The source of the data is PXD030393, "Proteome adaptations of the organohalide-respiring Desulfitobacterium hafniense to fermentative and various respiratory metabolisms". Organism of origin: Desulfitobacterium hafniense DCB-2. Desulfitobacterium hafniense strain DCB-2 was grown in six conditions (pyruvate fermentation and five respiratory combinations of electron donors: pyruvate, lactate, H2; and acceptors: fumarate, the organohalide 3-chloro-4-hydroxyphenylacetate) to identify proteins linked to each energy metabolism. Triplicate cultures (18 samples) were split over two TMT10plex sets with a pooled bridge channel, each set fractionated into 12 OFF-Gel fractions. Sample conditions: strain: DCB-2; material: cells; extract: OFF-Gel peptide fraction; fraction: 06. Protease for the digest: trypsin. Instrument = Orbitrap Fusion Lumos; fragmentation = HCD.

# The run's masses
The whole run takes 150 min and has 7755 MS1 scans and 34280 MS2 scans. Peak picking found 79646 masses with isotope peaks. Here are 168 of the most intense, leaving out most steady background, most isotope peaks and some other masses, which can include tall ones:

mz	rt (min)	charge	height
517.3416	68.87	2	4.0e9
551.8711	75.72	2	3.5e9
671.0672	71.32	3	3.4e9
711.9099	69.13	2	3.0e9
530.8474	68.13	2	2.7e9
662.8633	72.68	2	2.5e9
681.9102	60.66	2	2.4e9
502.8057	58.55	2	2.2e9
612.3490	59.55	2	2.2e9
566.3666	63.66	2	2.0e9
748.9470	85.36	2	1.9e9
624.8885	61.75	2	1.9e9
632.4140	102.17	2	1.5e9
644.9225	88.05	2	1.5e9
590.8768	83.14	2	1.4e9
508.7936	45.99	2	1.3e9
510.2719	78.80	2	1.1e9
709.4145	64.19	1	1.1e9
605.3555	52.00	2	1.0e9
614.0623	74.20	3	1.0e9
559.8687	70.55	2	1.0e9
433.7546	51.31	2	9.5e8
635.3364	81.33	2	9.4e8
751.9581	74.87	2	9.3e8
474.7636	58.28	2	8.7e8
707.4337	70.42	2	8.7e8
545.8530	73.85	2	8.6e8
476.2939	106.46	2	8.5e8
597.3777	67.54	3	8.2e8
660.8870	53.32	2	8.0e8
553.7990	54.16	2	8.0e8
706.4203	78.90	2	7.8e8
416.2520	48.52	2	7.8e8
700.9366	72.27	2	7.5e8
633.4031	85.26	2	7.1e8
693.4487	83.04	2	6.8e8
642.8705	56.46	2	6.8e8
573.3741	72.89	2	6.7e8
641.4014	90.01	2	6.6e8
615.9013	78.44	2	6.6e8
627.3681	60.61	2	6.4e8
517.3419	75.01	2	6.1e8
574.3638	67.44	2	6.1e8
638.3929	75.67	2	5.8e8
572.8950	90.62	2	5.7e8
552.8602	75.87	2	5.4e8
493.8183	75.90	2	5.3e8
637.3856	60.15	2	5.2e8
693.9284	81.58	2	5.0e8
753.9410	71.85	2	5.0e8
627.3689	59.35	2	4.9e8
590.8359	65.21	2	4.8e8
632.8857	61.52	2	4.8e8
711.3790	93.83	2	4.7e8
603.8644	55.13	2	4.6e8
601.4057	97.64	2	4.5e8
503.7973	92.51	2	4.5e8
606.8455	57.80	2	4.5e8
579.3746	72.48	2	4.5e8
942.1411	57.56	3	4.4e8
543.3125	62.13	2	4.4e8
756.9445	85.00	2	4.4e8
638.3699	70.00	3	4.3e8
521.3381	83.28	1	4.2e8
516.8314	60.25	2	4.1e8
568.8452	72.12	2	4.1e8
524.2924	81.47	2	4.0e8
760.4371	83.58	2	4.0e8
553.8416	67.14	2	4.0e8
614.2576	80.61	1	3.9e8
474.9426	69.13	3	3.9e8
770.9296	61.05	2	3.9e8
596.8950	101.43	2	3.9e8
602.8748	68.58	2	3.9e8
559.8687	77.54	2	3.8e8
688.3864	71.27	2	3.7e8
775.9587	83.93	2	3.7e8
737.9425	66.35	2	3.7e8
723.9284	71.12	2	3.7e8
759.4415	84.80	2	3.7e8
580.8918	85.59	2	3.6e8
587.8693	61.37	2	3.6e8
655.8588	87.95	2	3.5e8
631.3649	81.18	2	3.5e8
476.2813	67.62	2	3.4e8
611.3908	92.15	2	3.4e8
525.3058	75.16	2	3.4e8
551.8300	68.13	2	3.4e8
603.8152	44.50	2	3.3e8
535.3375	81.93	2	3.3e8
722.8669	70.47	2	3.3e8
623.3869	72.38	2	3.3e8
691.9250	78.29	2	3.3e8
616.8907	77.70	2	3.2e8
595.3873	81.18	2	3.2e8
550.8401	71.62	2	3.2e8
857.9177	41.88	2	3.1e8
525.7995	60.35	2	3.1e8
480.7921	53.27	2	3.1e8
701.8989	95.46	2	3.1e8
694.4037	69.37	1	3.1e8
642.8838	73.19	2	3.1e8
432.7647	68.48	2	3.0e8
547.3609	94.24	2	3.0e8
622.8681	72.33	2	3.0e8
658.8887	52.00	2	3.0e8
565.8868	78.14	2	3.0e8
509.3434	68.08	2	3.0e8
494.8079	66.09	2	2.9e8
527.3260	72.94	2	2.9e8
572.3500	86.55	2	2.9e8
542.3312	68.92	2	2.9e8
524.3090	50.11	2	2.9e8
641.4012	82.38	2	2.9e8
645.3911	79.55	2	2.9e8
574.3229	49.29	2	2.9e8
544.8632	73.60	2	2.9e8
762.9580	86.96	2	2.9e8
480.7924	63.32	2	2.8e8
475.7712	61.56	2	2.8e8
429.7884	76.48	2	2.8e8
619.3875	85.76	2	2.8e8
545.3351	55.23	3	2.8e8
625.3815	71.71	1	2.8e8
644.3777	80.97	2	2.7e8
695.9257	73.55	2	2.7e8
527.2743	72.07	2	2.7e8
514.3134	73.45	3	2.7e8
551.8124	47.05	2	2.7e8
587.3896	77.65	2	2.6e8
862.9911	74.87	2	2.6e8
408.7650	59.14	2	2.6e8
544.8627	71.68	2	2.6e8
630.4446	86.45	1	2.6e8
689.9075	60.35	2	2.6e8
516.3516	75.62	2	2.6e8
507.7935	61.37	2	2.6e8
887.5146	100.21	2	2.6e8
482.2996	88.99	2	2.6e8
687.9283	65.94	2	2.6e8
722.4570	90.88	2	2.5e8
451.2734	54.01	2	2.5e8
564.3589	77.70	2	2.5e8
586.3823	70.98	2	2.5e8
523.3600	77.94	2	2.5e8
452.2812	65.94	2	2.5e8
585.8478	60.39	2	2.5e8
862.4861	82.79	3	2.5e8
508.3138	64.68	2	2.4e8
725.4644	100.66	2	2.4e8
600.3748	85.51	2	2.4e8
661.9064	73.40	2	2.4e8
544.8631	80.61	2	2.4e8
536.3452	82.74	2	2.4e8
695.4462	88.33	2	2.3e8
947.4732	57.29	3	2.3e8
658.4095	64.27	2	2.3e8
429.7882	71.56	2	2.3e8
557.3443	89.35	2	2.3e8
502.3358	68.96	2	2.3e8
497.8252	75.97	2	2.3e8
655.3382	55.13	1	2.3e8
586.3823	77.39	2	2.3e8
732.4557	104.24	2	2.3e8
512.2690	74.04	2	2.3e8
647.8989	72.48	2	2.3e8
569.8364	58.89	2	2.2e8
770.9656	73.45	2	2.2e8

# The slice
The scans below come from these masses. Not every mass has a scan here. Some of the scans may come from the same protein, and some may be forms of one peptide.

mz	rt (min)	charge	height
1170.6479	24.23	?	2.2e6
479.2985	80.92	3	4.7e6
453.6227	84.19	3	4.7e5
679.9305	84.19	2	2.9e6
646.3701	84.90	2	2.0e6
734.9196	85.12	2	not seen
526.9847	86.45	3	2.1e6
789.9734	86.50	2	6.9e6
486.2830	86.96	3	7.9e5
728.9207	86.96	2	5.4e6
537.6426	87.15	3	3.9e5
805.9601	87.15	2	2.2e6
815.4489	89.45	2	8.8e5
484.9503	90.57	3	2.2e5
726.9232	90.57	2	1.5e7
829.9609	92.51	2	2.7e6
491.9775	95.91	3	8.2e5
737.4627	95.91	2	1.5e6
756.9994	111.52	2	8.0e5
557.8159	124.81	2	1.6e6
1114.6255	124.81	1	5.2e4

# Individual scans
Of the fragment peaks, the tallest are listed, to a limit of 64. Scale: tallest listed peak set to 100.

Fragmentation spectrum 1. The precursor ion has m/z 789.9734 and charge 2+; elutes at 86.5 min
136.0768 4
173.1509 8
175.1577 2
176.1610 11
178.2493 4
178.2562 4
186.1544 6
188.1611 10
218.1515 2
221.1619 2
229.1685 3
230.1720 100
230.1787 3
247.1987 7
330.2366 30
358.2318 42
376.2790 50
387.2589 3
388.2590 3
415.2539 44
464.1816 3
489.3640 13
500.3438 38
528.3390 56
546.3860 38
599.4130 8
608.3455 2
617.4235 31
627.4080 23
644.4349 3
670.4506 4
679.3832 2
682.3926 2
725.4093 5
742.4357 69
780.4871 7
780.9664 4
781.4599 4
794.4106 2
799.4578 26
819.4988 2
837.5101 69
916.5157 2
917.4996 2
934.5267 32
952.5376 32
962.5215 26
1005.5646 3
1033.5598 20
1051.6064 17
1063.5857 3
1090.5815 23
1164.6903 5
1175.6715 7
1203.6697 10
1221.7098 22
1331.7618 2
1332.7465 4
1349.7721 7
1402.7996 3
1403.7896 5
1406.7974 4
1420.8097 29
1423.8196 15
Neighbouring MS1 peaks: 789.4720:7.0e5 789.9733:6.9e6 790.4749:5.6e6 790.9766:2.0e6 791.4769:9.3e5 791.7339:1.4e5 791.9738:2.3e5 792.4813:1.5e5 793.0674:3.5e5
Plausible peptides:
* [+229.1629]-QGLVDGYAGLK[+229.1629], secure
Protein: Carbon monoxide dehydrogenase (Dhaf_0882, B8FX59)
Annotated peaks: {"136.0768": "imm(Y)", "230.1720": "tag ion", "330.2366": "a1", "358.2318": "b1", "376.2790": "y1", "387.2589": "a2", "415.2539": "b2", "489.3640": "y2", "500.3438": "a3", "528.3390": "b3", "546.3860": "y3", "599.4130": "y4-H2O", "617.4235": "y4", "627.4080": "b4", "725.4093": "b5-NH3", "742.4357": "b5", "780.4871": "y5", "780.9664": "precursor-H2O++", "781.4599": "precursor-NH3++", "799.4578": "b6", "837.5101": "y6", "934.5267": "y7-H2O", "952.5376": "y7", "962.5215": "b7", "1005.5646": "a8", "1033.5598": "b8", "1051.6064": "y8", "1090.5815": "b9", "1164.6903": "y9", "1175.6715": "a10", "1203.6697": "b10", "1221.7098": "y10"}

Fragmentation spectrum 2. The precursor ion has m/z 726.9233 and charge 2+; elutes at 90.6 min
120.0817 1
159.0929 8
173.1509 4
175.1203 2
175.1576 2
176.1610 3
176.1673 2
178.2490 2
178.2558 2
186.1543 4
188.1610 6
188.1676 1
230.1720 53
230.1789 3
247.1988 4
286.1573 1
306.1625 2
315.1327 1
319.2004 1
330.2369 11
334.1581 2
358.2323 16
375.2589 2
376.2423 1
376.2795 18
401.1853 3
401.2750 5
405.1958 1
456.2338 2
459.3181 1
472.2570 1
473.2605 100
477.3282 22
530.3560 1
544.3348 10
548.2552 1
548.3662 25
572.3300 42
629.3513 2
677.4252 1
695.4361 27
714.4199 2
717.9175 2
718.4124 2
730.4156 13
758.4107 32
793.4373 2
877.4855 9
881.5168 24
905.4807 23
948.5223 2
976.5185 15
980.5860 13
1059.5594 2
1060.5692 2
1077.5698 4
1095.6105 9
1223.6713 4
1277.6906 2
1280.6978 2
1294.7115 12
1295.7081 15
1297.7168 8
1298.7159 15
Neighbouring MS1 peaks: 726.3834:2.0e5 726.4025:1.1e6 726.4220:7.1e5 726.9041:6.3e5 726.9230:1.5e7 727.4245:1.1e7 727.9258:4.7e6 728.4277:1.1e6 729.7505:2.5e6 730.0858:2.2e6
Plausible peptides:
* [+229.1629]-QDVWFATK[+229.1629], secure
Protein: Isocitrate dehydrogenase [NADP] (Dhaf_1523, B8FP50)
Annotated peaks: {"120.0817": "imm(F)", "159.0929": "imm(W)", "230.1720": "tag ion", "286.1573": "int(VW)", "306.1625": "int(WF-CO)", "330.2369": "a1", "334.1581": "int(WF)", "358.2323": "b1", "376.2795": "y1", "401.1853": "int(DVW)", "405.1958": "int(WFA)", "456.2338": "b2-NH3", "459.3181": "y2-H2O", "473.2605": "b2", "477.3282": "y2", "530.3560": "y3-H2O", "544.3348": "a3", "548.2552": "int(DVWF)", "548.3662": "y3", "572.3300": "b3", "677.4252": "y4-H2O", "695.4361": "y4", "717.9175": "precursor-H2O++", "718.4124": "precursor-NH3++", "730.4156": "a4", "758.4107": "b4", "877.4855": "a5", "881.5168": "y5", "905.4807": "b5", "948.5223": "a6", "976.5185": "b6", "980.5860": "y6", "1059.5594": "b7-H2O", "1060.5692": "b7-H2O M+1", "1077.5698": "b7", "1095.6105": "y7"}

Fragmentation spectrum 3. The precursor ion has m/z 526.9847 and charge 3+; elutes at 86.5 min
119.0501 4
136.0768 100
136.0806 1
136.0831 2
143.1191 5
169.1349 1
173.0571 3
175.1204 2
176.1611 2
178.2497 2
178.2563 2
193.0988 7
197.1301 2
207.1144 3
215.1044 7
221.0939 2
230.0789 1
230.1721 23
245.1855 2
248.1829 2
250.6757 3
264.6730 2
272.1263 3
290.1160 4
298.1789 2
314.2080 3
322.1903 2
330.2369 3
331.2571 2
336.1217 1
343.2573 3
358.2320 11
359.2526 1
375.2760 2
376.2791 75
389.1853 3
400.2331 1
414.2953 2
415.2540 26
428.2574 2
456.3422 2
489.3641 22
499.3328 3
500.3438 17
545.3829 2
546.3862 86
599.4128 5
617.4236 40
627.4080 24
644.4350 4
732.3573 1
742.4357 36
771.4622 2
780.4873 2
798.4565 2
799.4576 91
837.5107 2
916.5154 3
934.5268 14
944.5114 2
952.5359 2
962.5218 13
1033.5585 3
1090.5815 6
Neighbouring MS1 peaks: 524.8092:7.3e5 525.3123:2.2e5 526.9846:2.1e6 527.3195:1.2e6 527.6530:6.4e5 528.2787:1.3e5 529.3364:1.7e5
Same neutral mass as scan 1, at another charge and at about the same time. Shared peaks include that scan's b9, y1, y2, y3, y4, y5, y6 and y7.
Plausible peptides:
* [+229.1629]-QGLVDGYAGLK[+229.1629], secure
Protein: Carbon monoxide dehydrogenase (Dhaf_0882, B8FX59)
Annotated peaks: {"136.0768": "imm(Y)", "173.0571": "int(DG)", "193.0988": "int(GY-CO)", "215.1044": "int(VD)", "221.0939": "int(GY)", "230.1721": "tag ion", "245.1855": "y2++", "272.1263": "int(VDG)", "330.2369": "a1", "336.1217": "int(DGY)", "358.2320": "b1", "359.2526": "y1-NH3", "376.2791": "y1", "415.2540": "b2", "489.3641": "y2", "500.3438": "a3", "546.3862": "y3", "599.4128": "y4-H2O", "617.4236": "y4", "627.4080": "b4", "742.4357": "b5", "771.4622": "a6", "780.4873": "y5", "799.4576": "b6", "837.5107": "y6", "934.5268": "y7-H2O", "944.5114": "b7-H2O", "952.5359": "y7", "962.5218": "b7", "1033.5585": "b8", "1090.5815": "b9"}

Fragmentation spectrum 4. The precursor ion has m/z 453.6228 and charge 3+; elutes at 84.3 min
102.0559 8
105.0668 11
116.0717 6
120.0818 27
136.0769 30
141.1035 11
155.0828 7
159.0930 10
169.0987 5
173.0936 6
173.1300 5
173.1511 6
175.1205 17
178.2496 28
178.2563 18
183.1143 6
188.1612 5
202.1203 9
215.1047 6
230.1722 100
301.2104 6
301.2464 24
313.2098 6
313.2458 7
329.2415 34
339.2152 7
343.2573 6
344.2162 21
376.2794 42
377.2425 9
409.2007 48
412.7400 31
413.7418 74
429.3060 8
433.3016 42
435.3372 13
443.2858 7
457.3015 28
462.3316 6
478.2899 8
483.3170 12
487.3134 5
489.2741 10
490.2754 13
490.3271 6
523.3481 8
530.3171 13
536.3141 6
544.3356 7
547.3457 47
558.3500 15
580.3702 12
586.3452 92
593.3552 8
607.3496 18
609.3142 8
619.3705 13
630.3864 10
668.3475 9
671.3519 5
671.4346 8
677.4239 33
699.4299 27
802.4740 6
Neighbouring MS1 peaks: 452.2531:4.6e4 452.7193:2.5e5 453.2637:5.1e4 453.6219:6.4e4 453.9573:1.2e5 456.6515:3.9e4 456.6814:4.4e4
Plausible peptides:
* [+229.1629]-NLELINGK[+229.1629], secure
Protein: Putative ATP-dependent helicase (Dhaf_4009, B8FT03)
Annotated peaks: {"102.0559": "imm(E)", "230.1722": "tag ion", "344.2162": "b1", "376.2794": "y1", "429.3060": "a2", "433.3016": "y2", "457.3015": "b2", "530.3171": "y3-NH3", "547.3457": "y3", "558.3500": "a3", "586.3452": "b3", "671.4346": "a4", "699.4299": "b4"}

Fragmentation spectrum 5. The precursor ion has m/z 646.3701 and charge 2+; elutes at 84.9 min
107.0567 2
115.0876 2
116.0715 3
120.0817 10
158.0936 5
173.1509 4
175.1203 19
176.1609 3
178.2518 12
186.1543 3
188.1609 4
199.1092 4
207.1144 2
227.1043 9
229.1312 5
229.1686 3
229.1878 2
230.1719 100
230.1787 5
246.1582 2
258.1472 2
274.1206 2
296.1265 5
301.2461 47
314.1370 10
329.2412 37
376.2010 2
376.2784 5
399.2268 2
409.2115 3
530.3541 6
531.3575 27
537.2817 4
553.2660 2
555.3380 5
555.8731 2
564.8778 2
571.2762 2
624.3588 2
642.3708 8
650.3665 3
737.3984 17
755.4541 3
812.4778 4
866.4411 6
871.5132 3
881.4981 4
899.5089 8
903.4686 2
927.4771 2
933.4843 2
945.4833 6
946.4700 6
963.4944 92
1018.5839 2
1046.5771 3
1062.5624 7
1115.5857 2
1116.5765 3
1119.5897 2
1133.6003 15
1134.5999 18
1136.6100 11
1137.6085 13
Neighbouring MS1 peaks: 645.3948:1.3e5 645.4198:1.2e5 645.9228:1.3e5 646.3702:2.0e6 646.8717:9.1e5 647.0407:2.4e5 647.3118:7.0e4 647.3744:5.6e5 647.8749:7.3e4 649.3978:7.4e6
Plausible peptides:
* [+229.1629]-VPESLGSFAR, secure
Protein: GTP cyclohydrolase 1 type 2 homolog (Dhaf_4214, B8FTX9)
Annotated peaks: {"120.0817": "imm(F)", "158.0936": "y1-NH3", "175.1203": "y1", "199.1092": "int(PE-CO)", "227.1043": "int(PE)", "229.1312": "y2-NH3", "230.1719": "tag ion", "246.1582": "y2", "258.1472": "int(SLG)", "296.1265": "int(PES-H2O)", "301.2461": "a1", "314.1370": "int(PES)", "329.2412": "b1", "376.2010": "y3-NH3", "537.2817": "y5", "555.3380": "b3", "571.2762": "int(PESLGS)", "624.3588": "b4-H2O", "642.3708": "b4", "650.3665": "y6", "737.3984": "y7", "755.4541": "b5", "812.4778": "b6", "866.4411": "y8", "871.5132": "a7", "881.4981": "b7-H2O", "899.5089": "b7", "945.4833": "y9-H2O", "946.4700": "y9-NH3", "963.4944": "y9", "1018.5839": "a8", "1046.5771": "b8"}

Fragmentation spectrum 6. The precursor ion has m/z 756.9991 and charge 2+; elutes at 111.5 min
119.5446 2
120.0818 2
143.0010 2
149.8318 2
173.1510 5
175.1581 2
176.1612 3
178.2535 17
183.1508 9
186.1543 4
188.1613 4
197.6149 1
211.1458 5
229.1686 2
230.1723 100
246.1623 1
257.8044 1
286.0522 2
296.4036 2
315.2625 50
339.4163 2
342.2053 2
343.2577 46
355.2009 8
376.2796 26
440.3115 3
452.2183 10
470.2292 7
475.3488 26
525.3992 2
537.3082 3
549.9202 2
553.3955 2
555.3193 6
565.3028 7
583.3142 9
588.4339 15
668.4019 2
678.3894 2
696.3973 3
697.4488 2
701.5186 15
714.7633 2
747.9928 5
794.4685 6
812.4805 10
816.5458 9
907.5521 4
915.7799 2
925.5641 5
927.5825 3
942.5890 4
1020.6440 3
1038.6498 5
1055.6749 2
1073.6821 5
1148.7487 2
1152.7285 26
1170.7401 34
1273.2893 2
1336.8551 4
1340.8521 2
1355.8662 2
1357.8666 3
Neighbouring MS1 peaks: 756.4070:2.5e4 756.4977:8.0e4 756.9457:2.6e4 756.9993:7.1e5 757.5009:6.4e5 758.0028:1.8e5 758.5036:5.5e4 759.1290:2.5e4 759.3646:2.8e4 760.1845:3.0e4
Plausible peptides: unknown

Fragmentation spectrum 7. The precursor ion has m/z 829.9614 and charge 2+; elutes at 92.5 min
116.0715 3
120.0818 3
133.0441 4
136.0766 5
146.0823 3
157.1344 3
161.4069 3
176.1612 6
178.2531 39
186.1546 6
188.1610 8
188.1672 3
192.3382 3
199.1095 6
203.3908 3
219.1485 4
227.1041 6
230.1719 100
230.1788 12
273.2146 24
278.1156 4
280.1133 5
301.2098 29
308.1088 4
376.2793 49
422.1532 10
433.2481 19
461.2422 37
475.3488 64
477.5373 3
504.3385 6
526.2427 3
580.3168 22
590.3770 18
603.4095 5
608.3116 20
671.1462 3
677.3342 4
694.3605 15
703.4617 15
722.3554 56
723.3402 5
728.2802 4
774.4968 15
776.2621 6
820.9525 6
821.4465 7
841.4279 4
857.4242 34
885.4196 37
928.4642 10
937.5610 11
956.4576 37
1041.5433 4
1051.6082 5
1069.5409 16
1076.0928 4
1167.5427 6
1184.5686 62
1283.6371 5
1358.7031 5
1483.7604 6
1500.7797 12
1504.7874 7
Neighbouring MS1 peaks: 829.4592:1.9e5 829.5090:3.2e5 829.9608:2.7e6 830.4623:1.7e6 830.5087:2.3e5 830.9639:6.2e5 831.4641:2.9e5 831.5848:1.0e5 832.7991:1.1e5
Plausible peptides:
* [+229.1629]-AC[+57.0215]FNYALDVK[+229.1629], secure
Protein: Isocitrate dehydrogenase [NADP] (Dhaf_1523, B8FP50)
Annotated peaks: {"120.0818": "imm(F)", "133.0441": "imm(C(cam))", "136.0766": "imm(Y)", "230.1719": "tag ion", "273.2146": "a1", "278.1156": "int(NY)", "280.1133": "int(C[+57.0215]F-CO)", "301.2098": "b1", "308.1088": "int(C[+57.0215]F)", "376.2793": "y1", "422.1532": "int(C[+57.0215]FN)", "433.2481": "a2", "461.2422": "b2", "475.3488": "y2", "580.3168": "a3", "590.3770": "y3", "608.3116": "b3", "694.3605": "a4", "703.4617": "y4", "722.3554": "b4", "774.4968": "y5", "820.9525": "precursor-H2O++", "821.4465": "precursor-NH3++", "857.4242": "a5", "885.4196": "b5", "928.4642": "a6", "937.5610": "y6", "956.4576": "b6", "1041.5433": "a7", "1051.6082": "y7", "1069.5409": "b7", "1167.5427": "b8-NH3", "1184.5686": "b8", "1283.6371": "b9", "1358.7031": "y9"}

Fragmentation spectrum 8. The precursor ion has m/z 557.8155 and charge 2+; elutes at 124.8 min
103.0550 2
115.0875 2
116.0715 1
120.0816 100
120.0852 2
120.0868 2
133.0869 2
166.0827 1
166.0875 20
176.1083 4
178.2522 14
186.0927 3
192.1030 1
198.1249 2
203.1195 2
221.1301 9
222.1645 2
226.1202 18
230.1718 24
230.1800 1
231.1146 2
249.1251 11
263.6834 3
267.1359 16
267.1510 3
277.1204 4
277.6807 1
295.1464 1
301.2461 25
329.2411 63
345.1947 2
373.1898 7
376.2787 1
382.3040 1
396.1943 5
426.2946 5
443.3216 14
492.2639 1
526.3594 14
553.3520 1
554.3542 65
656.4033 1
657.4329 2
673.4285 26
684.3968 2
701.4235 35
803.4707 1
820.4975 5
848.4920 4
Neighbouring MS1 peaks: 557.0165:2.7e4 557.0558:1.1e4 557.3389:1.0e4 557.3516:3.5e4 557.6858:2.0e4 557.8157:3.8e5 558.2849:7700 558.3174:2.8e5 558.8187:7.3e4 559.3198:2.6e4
Plausible peptides:
* [+229.1629]-VPQFFTF, secure
Protein: Putative ATP-dependent helicase (Dhaf_4009, B8FT03)
Annotated peaks: {"120.0816": "imm(F)", "166.0875": "y1", "198.1249": "int(PQ-CO)", "226.1202": "int(PQ)", "230.1718": "tag ion", "249.1251": "y2-H2O", "267.1359": "y2", "267.1510": "int(FF-CO)", "295.1464": "int(FF)", "301.2461": "a1", "329.2411": "b1", "373.1898": "int(PQF)", "396.1943": "y3-H2O", "426.2946": "b2", "526.3594": "a3", "554.3542": "b3", "673.4285": "a4", "684.3968": "b4-NH3", "701.4235": "b4", "820.4975": "a5", "848.4920": "b5"}

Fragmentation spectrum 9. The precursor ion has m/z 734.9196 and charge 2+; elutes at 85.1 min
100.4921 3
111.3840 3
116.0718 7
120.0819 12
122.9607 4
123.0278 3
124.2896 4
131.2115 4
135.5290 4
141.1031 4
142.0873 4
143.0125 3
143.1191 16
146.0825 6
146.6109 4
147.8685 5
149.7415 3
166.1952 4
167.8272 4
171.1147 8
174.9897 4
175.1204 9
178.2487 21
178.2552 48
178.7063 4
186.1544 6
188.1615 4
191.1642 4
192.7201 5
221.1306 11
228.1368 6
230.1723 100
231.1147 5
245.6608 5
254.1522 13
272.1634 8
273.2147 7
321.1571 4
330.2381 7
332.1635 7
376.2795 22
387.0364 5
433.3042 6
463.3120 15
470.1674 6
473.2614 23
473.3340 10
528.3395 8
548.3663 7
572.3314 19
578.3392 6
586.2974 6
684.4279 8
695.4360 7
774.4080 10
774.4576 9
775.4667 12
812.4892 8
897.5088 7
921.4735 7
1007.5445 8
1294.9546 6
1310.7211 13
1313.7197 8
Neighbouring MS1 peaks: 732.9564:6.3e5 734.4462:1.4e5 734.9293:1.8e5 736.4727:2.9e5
Relative to scan 2, this peptide measures about 15.99 Da heavier. The peaks in common include that scan's b2, b3, y1, y3 and y4. Moved by the same mass: that scan's b4 to 774.4080, b5 to 921.4735, y5 to 897.5088.
Plausible peptides:
* [+229.1629]-QDVW[+15.9949]FATK[+229.1629], probable
Protein: Isocitrate dehydrogenase [NADP] (Dhaf_1523, B8FP50)
Annotated peaks: {"120.0819": "imm(F)", "230.1723": "tag ion", "330.2381": "a1", "376.2795": "y1", "473.2614": "b2", "548.3663": "y3", "572.3314": "b3", "695.4360": "y4", "774.4080": "b4", "897.5088": "y5", "921.4735": "b5"}

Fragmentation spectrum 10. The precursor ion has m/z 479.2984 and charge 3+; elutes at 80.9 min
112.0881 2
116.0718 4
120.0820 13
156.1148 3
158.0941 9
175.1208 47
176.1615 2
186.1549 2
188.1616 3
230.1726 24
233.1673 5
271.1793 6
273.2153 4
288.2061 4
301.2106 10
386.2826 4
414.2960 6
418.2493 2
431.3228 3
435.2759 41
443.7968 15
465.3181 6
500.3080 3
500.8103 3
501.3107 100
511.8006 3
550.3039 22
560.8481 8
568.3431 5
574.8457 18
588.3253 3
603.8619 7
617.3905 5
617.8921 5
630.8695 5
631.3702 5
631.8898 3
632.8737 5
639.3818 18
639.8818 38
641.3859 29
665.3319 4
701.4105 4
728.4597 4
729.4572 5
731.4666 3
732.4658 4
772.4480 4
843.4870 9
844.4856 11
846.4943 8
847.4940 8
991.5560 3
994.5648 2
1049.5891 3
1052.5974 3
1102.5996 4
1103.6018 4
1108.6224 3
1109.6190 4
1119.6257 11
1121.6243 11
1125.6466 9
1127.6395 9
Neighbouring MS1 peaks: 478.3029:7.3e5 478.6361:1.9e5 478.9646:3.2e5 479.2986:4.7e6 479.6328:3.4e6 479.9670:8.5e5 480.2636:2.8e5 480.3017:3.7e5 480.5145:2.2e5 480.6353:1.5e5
Plausible peptides:
* [+229.1629]-ALK[+229.1629]DDFLR, secure
Protein: Iron-sulfur cluster binding protein (Dhaf_3260, B8G1M6)
Annotated peaks: {"112.0881": "imm(R-NH3)", "120.0820": "imm(F)", "158.0941": "y1-NH3", "175.1208": "y1", "230.1726": "tag ion", "271.1793": "y2-NH3", "273.2153": "a1", "288.2061": "y2", "301.2106": "b1", "386.2826": "b3++", "414.2960": "b2", "418.2493": "y3-NH3", "435.2759": "y3", "443.7968": "b4++", "501.3107": "b5++", "511.8006": "y6++", "550.3039": "y4", "568.3431": "y7++", "574.8457": "b6++", "588.3253": "int(K[+229.1629]DD)", "665.3319": "y5", "701.4105": "int(LK[+229.1629]DD)"}

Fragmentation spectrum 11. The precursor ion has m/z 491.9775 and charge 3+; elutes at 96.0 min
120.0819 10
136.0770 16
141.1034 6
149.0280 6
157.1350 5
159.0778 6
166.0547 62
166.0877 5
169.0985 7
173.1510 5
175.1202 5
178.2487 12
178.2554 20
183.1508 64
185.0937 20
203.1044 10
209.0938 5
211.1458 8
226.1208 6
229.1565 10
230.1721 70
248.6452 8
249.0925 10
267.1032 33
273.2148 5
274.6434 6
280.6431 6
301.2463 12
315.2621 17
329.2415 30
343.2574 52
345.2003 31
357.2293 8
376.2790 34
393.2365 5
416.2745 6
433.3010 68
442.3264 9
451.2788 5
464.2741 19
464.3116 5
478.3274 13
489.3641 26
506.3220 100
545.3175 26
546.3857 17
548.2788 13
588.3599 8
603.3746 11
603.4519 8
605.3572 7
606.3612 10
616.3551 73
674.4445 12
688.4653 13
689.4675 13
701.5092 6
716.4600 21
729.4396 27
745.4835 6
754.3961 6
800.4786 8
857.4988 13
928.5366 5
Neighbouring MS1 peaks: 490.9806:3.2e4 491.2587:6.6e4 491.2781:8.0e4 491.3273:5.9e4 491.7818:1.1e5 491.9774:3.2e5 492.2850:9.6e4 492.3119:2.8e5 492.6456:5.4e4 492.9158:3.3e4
Plausible peptides:
* [+229.1629]-SVEAIAGALGK[+229.1629], secure
Protein: Carbon monoxide dehydrogenase (Dhaf_0882, B8FX59)
Annotated peaks: {"230.1721": "tag ion", "376.2790": "y1", "416.2745": "b2", "433.3010": "y2", "545.3175": "b3", "546.3857": "y3", "588.3599": "a4", "616.3551": "b4", "674.4445": "y5", "729.4396": "b5", "745.4835": "y6", "800.4786": "b6", "857.4988": "b7", "928.5366": "b8"}

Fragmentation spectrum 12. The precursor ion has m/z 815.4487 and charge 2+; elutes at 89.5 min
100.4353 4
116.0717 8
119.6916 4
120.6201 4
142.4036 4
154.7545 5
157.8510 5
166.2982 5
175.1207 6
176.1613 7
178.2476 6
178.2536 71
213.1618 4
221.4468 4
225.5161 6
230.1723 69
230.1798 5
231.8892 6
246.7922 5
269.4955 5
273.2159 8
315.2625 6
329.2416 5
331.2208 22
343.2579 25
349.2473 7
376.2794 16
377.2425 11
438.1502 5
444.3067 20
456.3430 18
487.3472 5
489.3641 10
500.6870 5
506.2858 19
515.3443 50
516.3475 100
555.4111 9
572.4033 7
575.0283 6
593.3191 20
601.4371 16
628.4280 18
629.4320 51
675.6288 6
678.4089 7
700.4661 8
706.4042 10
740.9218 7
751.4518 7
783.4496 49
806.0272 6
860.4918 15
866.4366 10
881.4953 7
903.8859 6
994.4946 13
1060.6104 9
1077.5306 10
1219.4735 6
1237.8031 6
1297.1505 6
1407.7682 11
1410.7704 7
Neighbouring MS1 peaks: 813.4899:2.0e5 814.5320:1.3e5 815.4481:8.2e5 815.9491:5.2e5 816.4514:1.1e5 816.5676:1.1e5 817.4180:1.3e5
Plausible peptides:
* [+229.1629]-FESIC[+57.0215]QM[+15.9949]LK[+229.1629], probable
Protein: DUF3786 domain-containing protein (Dhaf_2562, B8FV80)
Annotated peaks: {"230.1723": "tag ion", "349.2473": "a1", "376.2794": "y1", "377.2425": "b1", "489.3641": "y2", "506.2858": "b2", "572.4033": "y3-CH4SO", "593.3191": "b3", "678.4089": "a4", "700.4661": "y4-CH4SO", "706.4042": "b4", "783.4496": "precursor-CH4SO++", "860.4918": "y5-CH4SO", "866.4366": "b5", "994.4946": "b6", "1060.6104": "y7-CH4SO", "1077.5306": "b7-CH4SO"}

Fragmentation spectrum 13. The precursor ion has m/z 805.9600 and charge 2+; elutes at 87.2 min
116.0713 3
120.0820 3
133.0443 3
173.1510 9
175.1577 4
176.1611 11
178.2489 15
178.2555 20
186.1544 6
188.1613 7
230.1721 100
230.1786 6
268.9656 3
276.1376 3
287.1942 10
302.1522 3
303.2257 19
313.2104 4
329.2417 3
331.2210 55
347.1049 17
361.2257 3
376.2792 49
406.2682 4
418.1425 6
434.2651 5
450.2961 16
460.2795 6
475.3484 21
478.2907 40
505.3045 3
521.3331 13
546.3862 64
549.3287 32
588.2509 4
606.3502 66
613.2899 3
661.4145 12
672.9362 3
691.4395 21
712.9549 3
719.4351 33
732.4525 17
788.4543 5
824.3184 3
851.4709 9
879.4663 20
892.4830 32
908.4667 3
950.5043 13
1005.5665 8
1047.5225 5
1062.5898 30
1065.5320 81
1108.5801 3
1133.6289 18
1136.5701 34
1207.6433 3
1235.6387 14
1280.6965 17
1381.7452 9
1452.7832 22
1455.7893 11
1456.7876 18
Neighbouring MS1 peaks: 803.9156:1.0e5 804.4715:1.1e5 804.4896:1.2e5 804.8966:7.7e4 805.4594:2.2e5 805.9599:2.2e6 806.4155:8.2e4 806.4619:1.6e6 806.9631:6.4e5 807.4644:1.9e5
Plausible peptides:
* [+229.1629]-TFAGIC[+57.0215]ADAVK[+229.1629], secure
Protein: Putative ATP-dependent helicase (Dhaf_4009, B8FT03)
Annotated peaks: {"120.0820": "imm(F)", "133.0443": "imm(C(cam))", "230.1721": "tag ion", "276.1376": "int(FAG)", "303.2257": "a1", "331.2210": "b1", "347.1049": "int(C[+57.0215]AD)", "376.2792": "y1", "418.1425": "int(C[+57.0215]ADA)", "450.2961": "a2", "460.2795": "b2-H2O", "475.3484": "y2", "478.2907": "b2", "521.3331": "a3", "546.3862": "y3", "549.3287": "b3", "606.3502": "b4", "661.4145": "y4", "691.4395": "a5", "719.4351": "b5", "732.4525": "y5", "851.4709": "a6", "879.4663": "b6", "892.4830": "y6", "950.5043": "b7", "1005.5665": "y7", "1047.5225": "b8-H2O", "1062.5898": "y8", "1065.5320": "b8", "1108.5801": "a9", "1133.6289": "y9", "1136.5701": "b9", "1207.6433": "a10", "1235.6387": "b10", "1280.6965": "y10"}

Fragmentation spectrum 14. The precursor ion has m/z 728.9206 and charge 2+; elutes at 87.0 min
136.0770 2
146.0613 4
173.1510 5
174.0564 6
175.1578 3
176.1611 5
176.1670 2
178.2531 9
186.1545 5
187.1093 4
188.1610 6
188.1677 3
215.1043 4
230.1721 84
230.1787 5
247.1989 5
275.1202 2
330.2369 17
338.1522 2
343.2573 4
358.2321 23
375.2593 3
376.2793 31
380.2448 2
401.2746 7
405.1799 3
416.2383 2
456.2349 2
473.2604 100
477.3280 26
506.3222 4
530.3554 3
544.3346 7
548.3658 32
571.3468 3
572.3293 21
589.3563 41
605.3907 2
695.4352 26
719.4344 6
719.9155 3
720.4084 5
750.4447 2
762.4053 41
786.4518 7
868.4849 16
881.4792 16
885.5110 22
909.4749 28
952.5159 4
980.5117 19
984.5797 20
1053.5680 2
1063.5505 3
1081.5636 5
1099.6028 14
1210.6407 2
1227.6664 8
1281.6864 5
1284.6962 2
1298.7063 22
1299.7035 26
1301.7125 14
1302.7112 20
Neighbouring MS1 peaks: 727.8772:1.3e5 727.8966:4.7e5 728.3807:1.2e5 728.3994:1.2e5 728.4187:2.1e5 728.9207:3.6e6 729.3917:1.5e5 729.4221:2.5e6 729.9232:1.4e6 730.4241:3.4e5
Relative to scan 2, this peptide measures about 3.99 Da heavier. The peaks in common include that scan's b1, b2, b3, y1, y2, y3 and y4. Shifted by that mass: scan 2's b4 to 762.4053, b5 to 909.4749, b6 to 980.5117, b7 to 1081.5636, y5 to 885.5110.
Plausible peptides:
* [+229.1629]-QDVW[+3.9949]FATK[+229.1629], probable
Protein: Isocitrate dehydrogenase [NADP] (Dhaf_1523, B8FP50)
Annotated peaks: {"187.1093": "int(DV-CO)", "215.1043": "int(DV)", "230.1721": "tag ion", "330.2369": "a1", "338.1522": "int(W[+3.9949]F)", "358.2321": "b1", "376.2793": "y1", "405.1799": "int(DVW[+3.9949])", "456.2349": "b2-NH3", "473.2604": "b2", "477.3280": "y2", "530.3554": "y3-H2O", "544.3346": "a3", "548.3658": "y3", "572.3293": "b3", "695.4352": "y4", "719.9155": "precursor-H2O++", "720.4084": "precursor-NH3++", "762.4053": "b4", "868.4849": "y5-NH3", "881.4792": "a5", "885.5110": "y5", "909.4749": "b5", "952.5159": "a6", "980.5117": "b6", "984.5797": "y6", "1053.5680": "a7", "1063.5505": "b7-H2O", "1081.5636": "b7", "1099.6028": "y7"}

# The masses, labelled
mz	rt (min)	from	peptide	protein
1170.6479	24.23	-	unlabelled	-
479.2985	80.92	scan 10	[+229.1629]-ALK[+229.1629]DDFLR	Iron-sulfur cluster binding protein (B8G1M6)
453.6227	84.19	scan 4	[+229.1629]-NLELINGK[+229.1629]	Putative ATP-dependent helicase (B8FT03)
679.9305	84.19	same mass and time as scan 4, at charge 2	[+229.1629]-NLELINGK[+229.1629]	Putative ATP-dependent helicase (B8FT03)
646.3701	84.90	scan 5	[+229.1629]-VPESLGSFAR	GTP cyclohydrolase 1 type 2 homolog (B8FTX9)
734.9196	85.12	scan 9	[+229.1629]-QDVW[+15.9949]FATK[+229.1629]	Isocitrate dehydrogenase [NADP] (B8FP50)
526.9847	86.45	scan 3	[+229.1629]-QGLVDGYAGLK[+229.1629]	Carbon monoxide dehydrogenase (B8FX59)
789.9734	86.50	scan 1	[+229.1629]-QGLVDGYAGLK[+229.1629]	Carbon monoxide dehydrogenase (B8FX59)
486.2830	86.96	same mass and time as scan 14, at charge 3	[+229.1629]-QDVW[+3.9949]FATK[+229.1629]	Isocitrate dehydrogenase [NADP] (B8FP50)
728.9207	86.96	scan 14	[+229.1629]-QDVW[+3.9949]FATK[+229.1629]	Isocitrate dehydrogenase [NADP] (B8FP50)
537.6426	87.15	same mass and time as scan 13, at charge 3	[+229.1629]-TFAGIC[+57.0215]ADAVK[+229.1629]	Putative ATP-dependent helicase (B8FT03)
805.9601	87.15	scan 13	[+229.1629]-TFAGIC[+57.0215]ADAVK[+229.1629]	Putative ATP-dependent helicase (B8FT03)
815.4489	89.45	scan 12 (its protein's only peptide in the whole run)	[+229.1629]-FESIC[+57.0215]QM[+15.9949]LK[+229.1629]	DUF3786 domain-containing protein (B8FV80) (rests on one peptide)
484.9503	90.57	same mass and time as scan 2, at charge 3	[+229.1629]-QDVWFATK[+229.1629]	Isocitrate dehydrogenase [NADP] (B8FP50)
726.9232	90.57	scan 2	[+229.1629]-QDVWFATK[+229.1629]	Isocitrate dehydrogenase [NADP] (B8FP50)
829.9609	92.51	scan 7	[+229.1629]-AC[+57.0215]FNYALDVK[+229.1629]	Isocitrate dehydrogenase [NADP] (B8FP50)
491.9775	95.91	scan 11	[+229.1629]-SVEAIAGALGK[+229.1629]	Carbon monoxide dehydrogenase (B8FX59)
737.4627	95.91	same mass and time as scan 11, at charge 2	[+229.1629]-SVEAIAGALGK[+229.1629]	Carbon monoxide dehydrogenase (B8FX59)
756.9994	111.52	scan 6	unlabelled	-
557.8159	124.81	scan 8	[+229.1629]-VPQFFTF	Putative ATP-dependent helicase (B8FT03)
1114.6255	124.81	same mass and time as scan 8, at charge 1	[+229.1629]-VPQFFTF	Putative ATP-dependent helicase (B8FT03)

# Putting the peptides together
- Scans 1, 3 and 11: 2 peptides of Carbon monoxide dehydrogenase (Dhaf_0882, B8FX59). These scans cover residues 213-223 and 407-417 of its 635 residues.
- Scans 2, 7, 9 and 14: 2 peptides of Isocitrate dehydrogenase [NADP] (Dhaf_1523, B8FP50). These scans cover residues 193-210 of its 403 residues.
- Scans 4, 8 and 13: 3 peptides of Putative ATP-dependent helicase (Dhaf_4009, B8FT03). These scans cover residues 242-248, 297-307 and 668-675 of its 677 residues.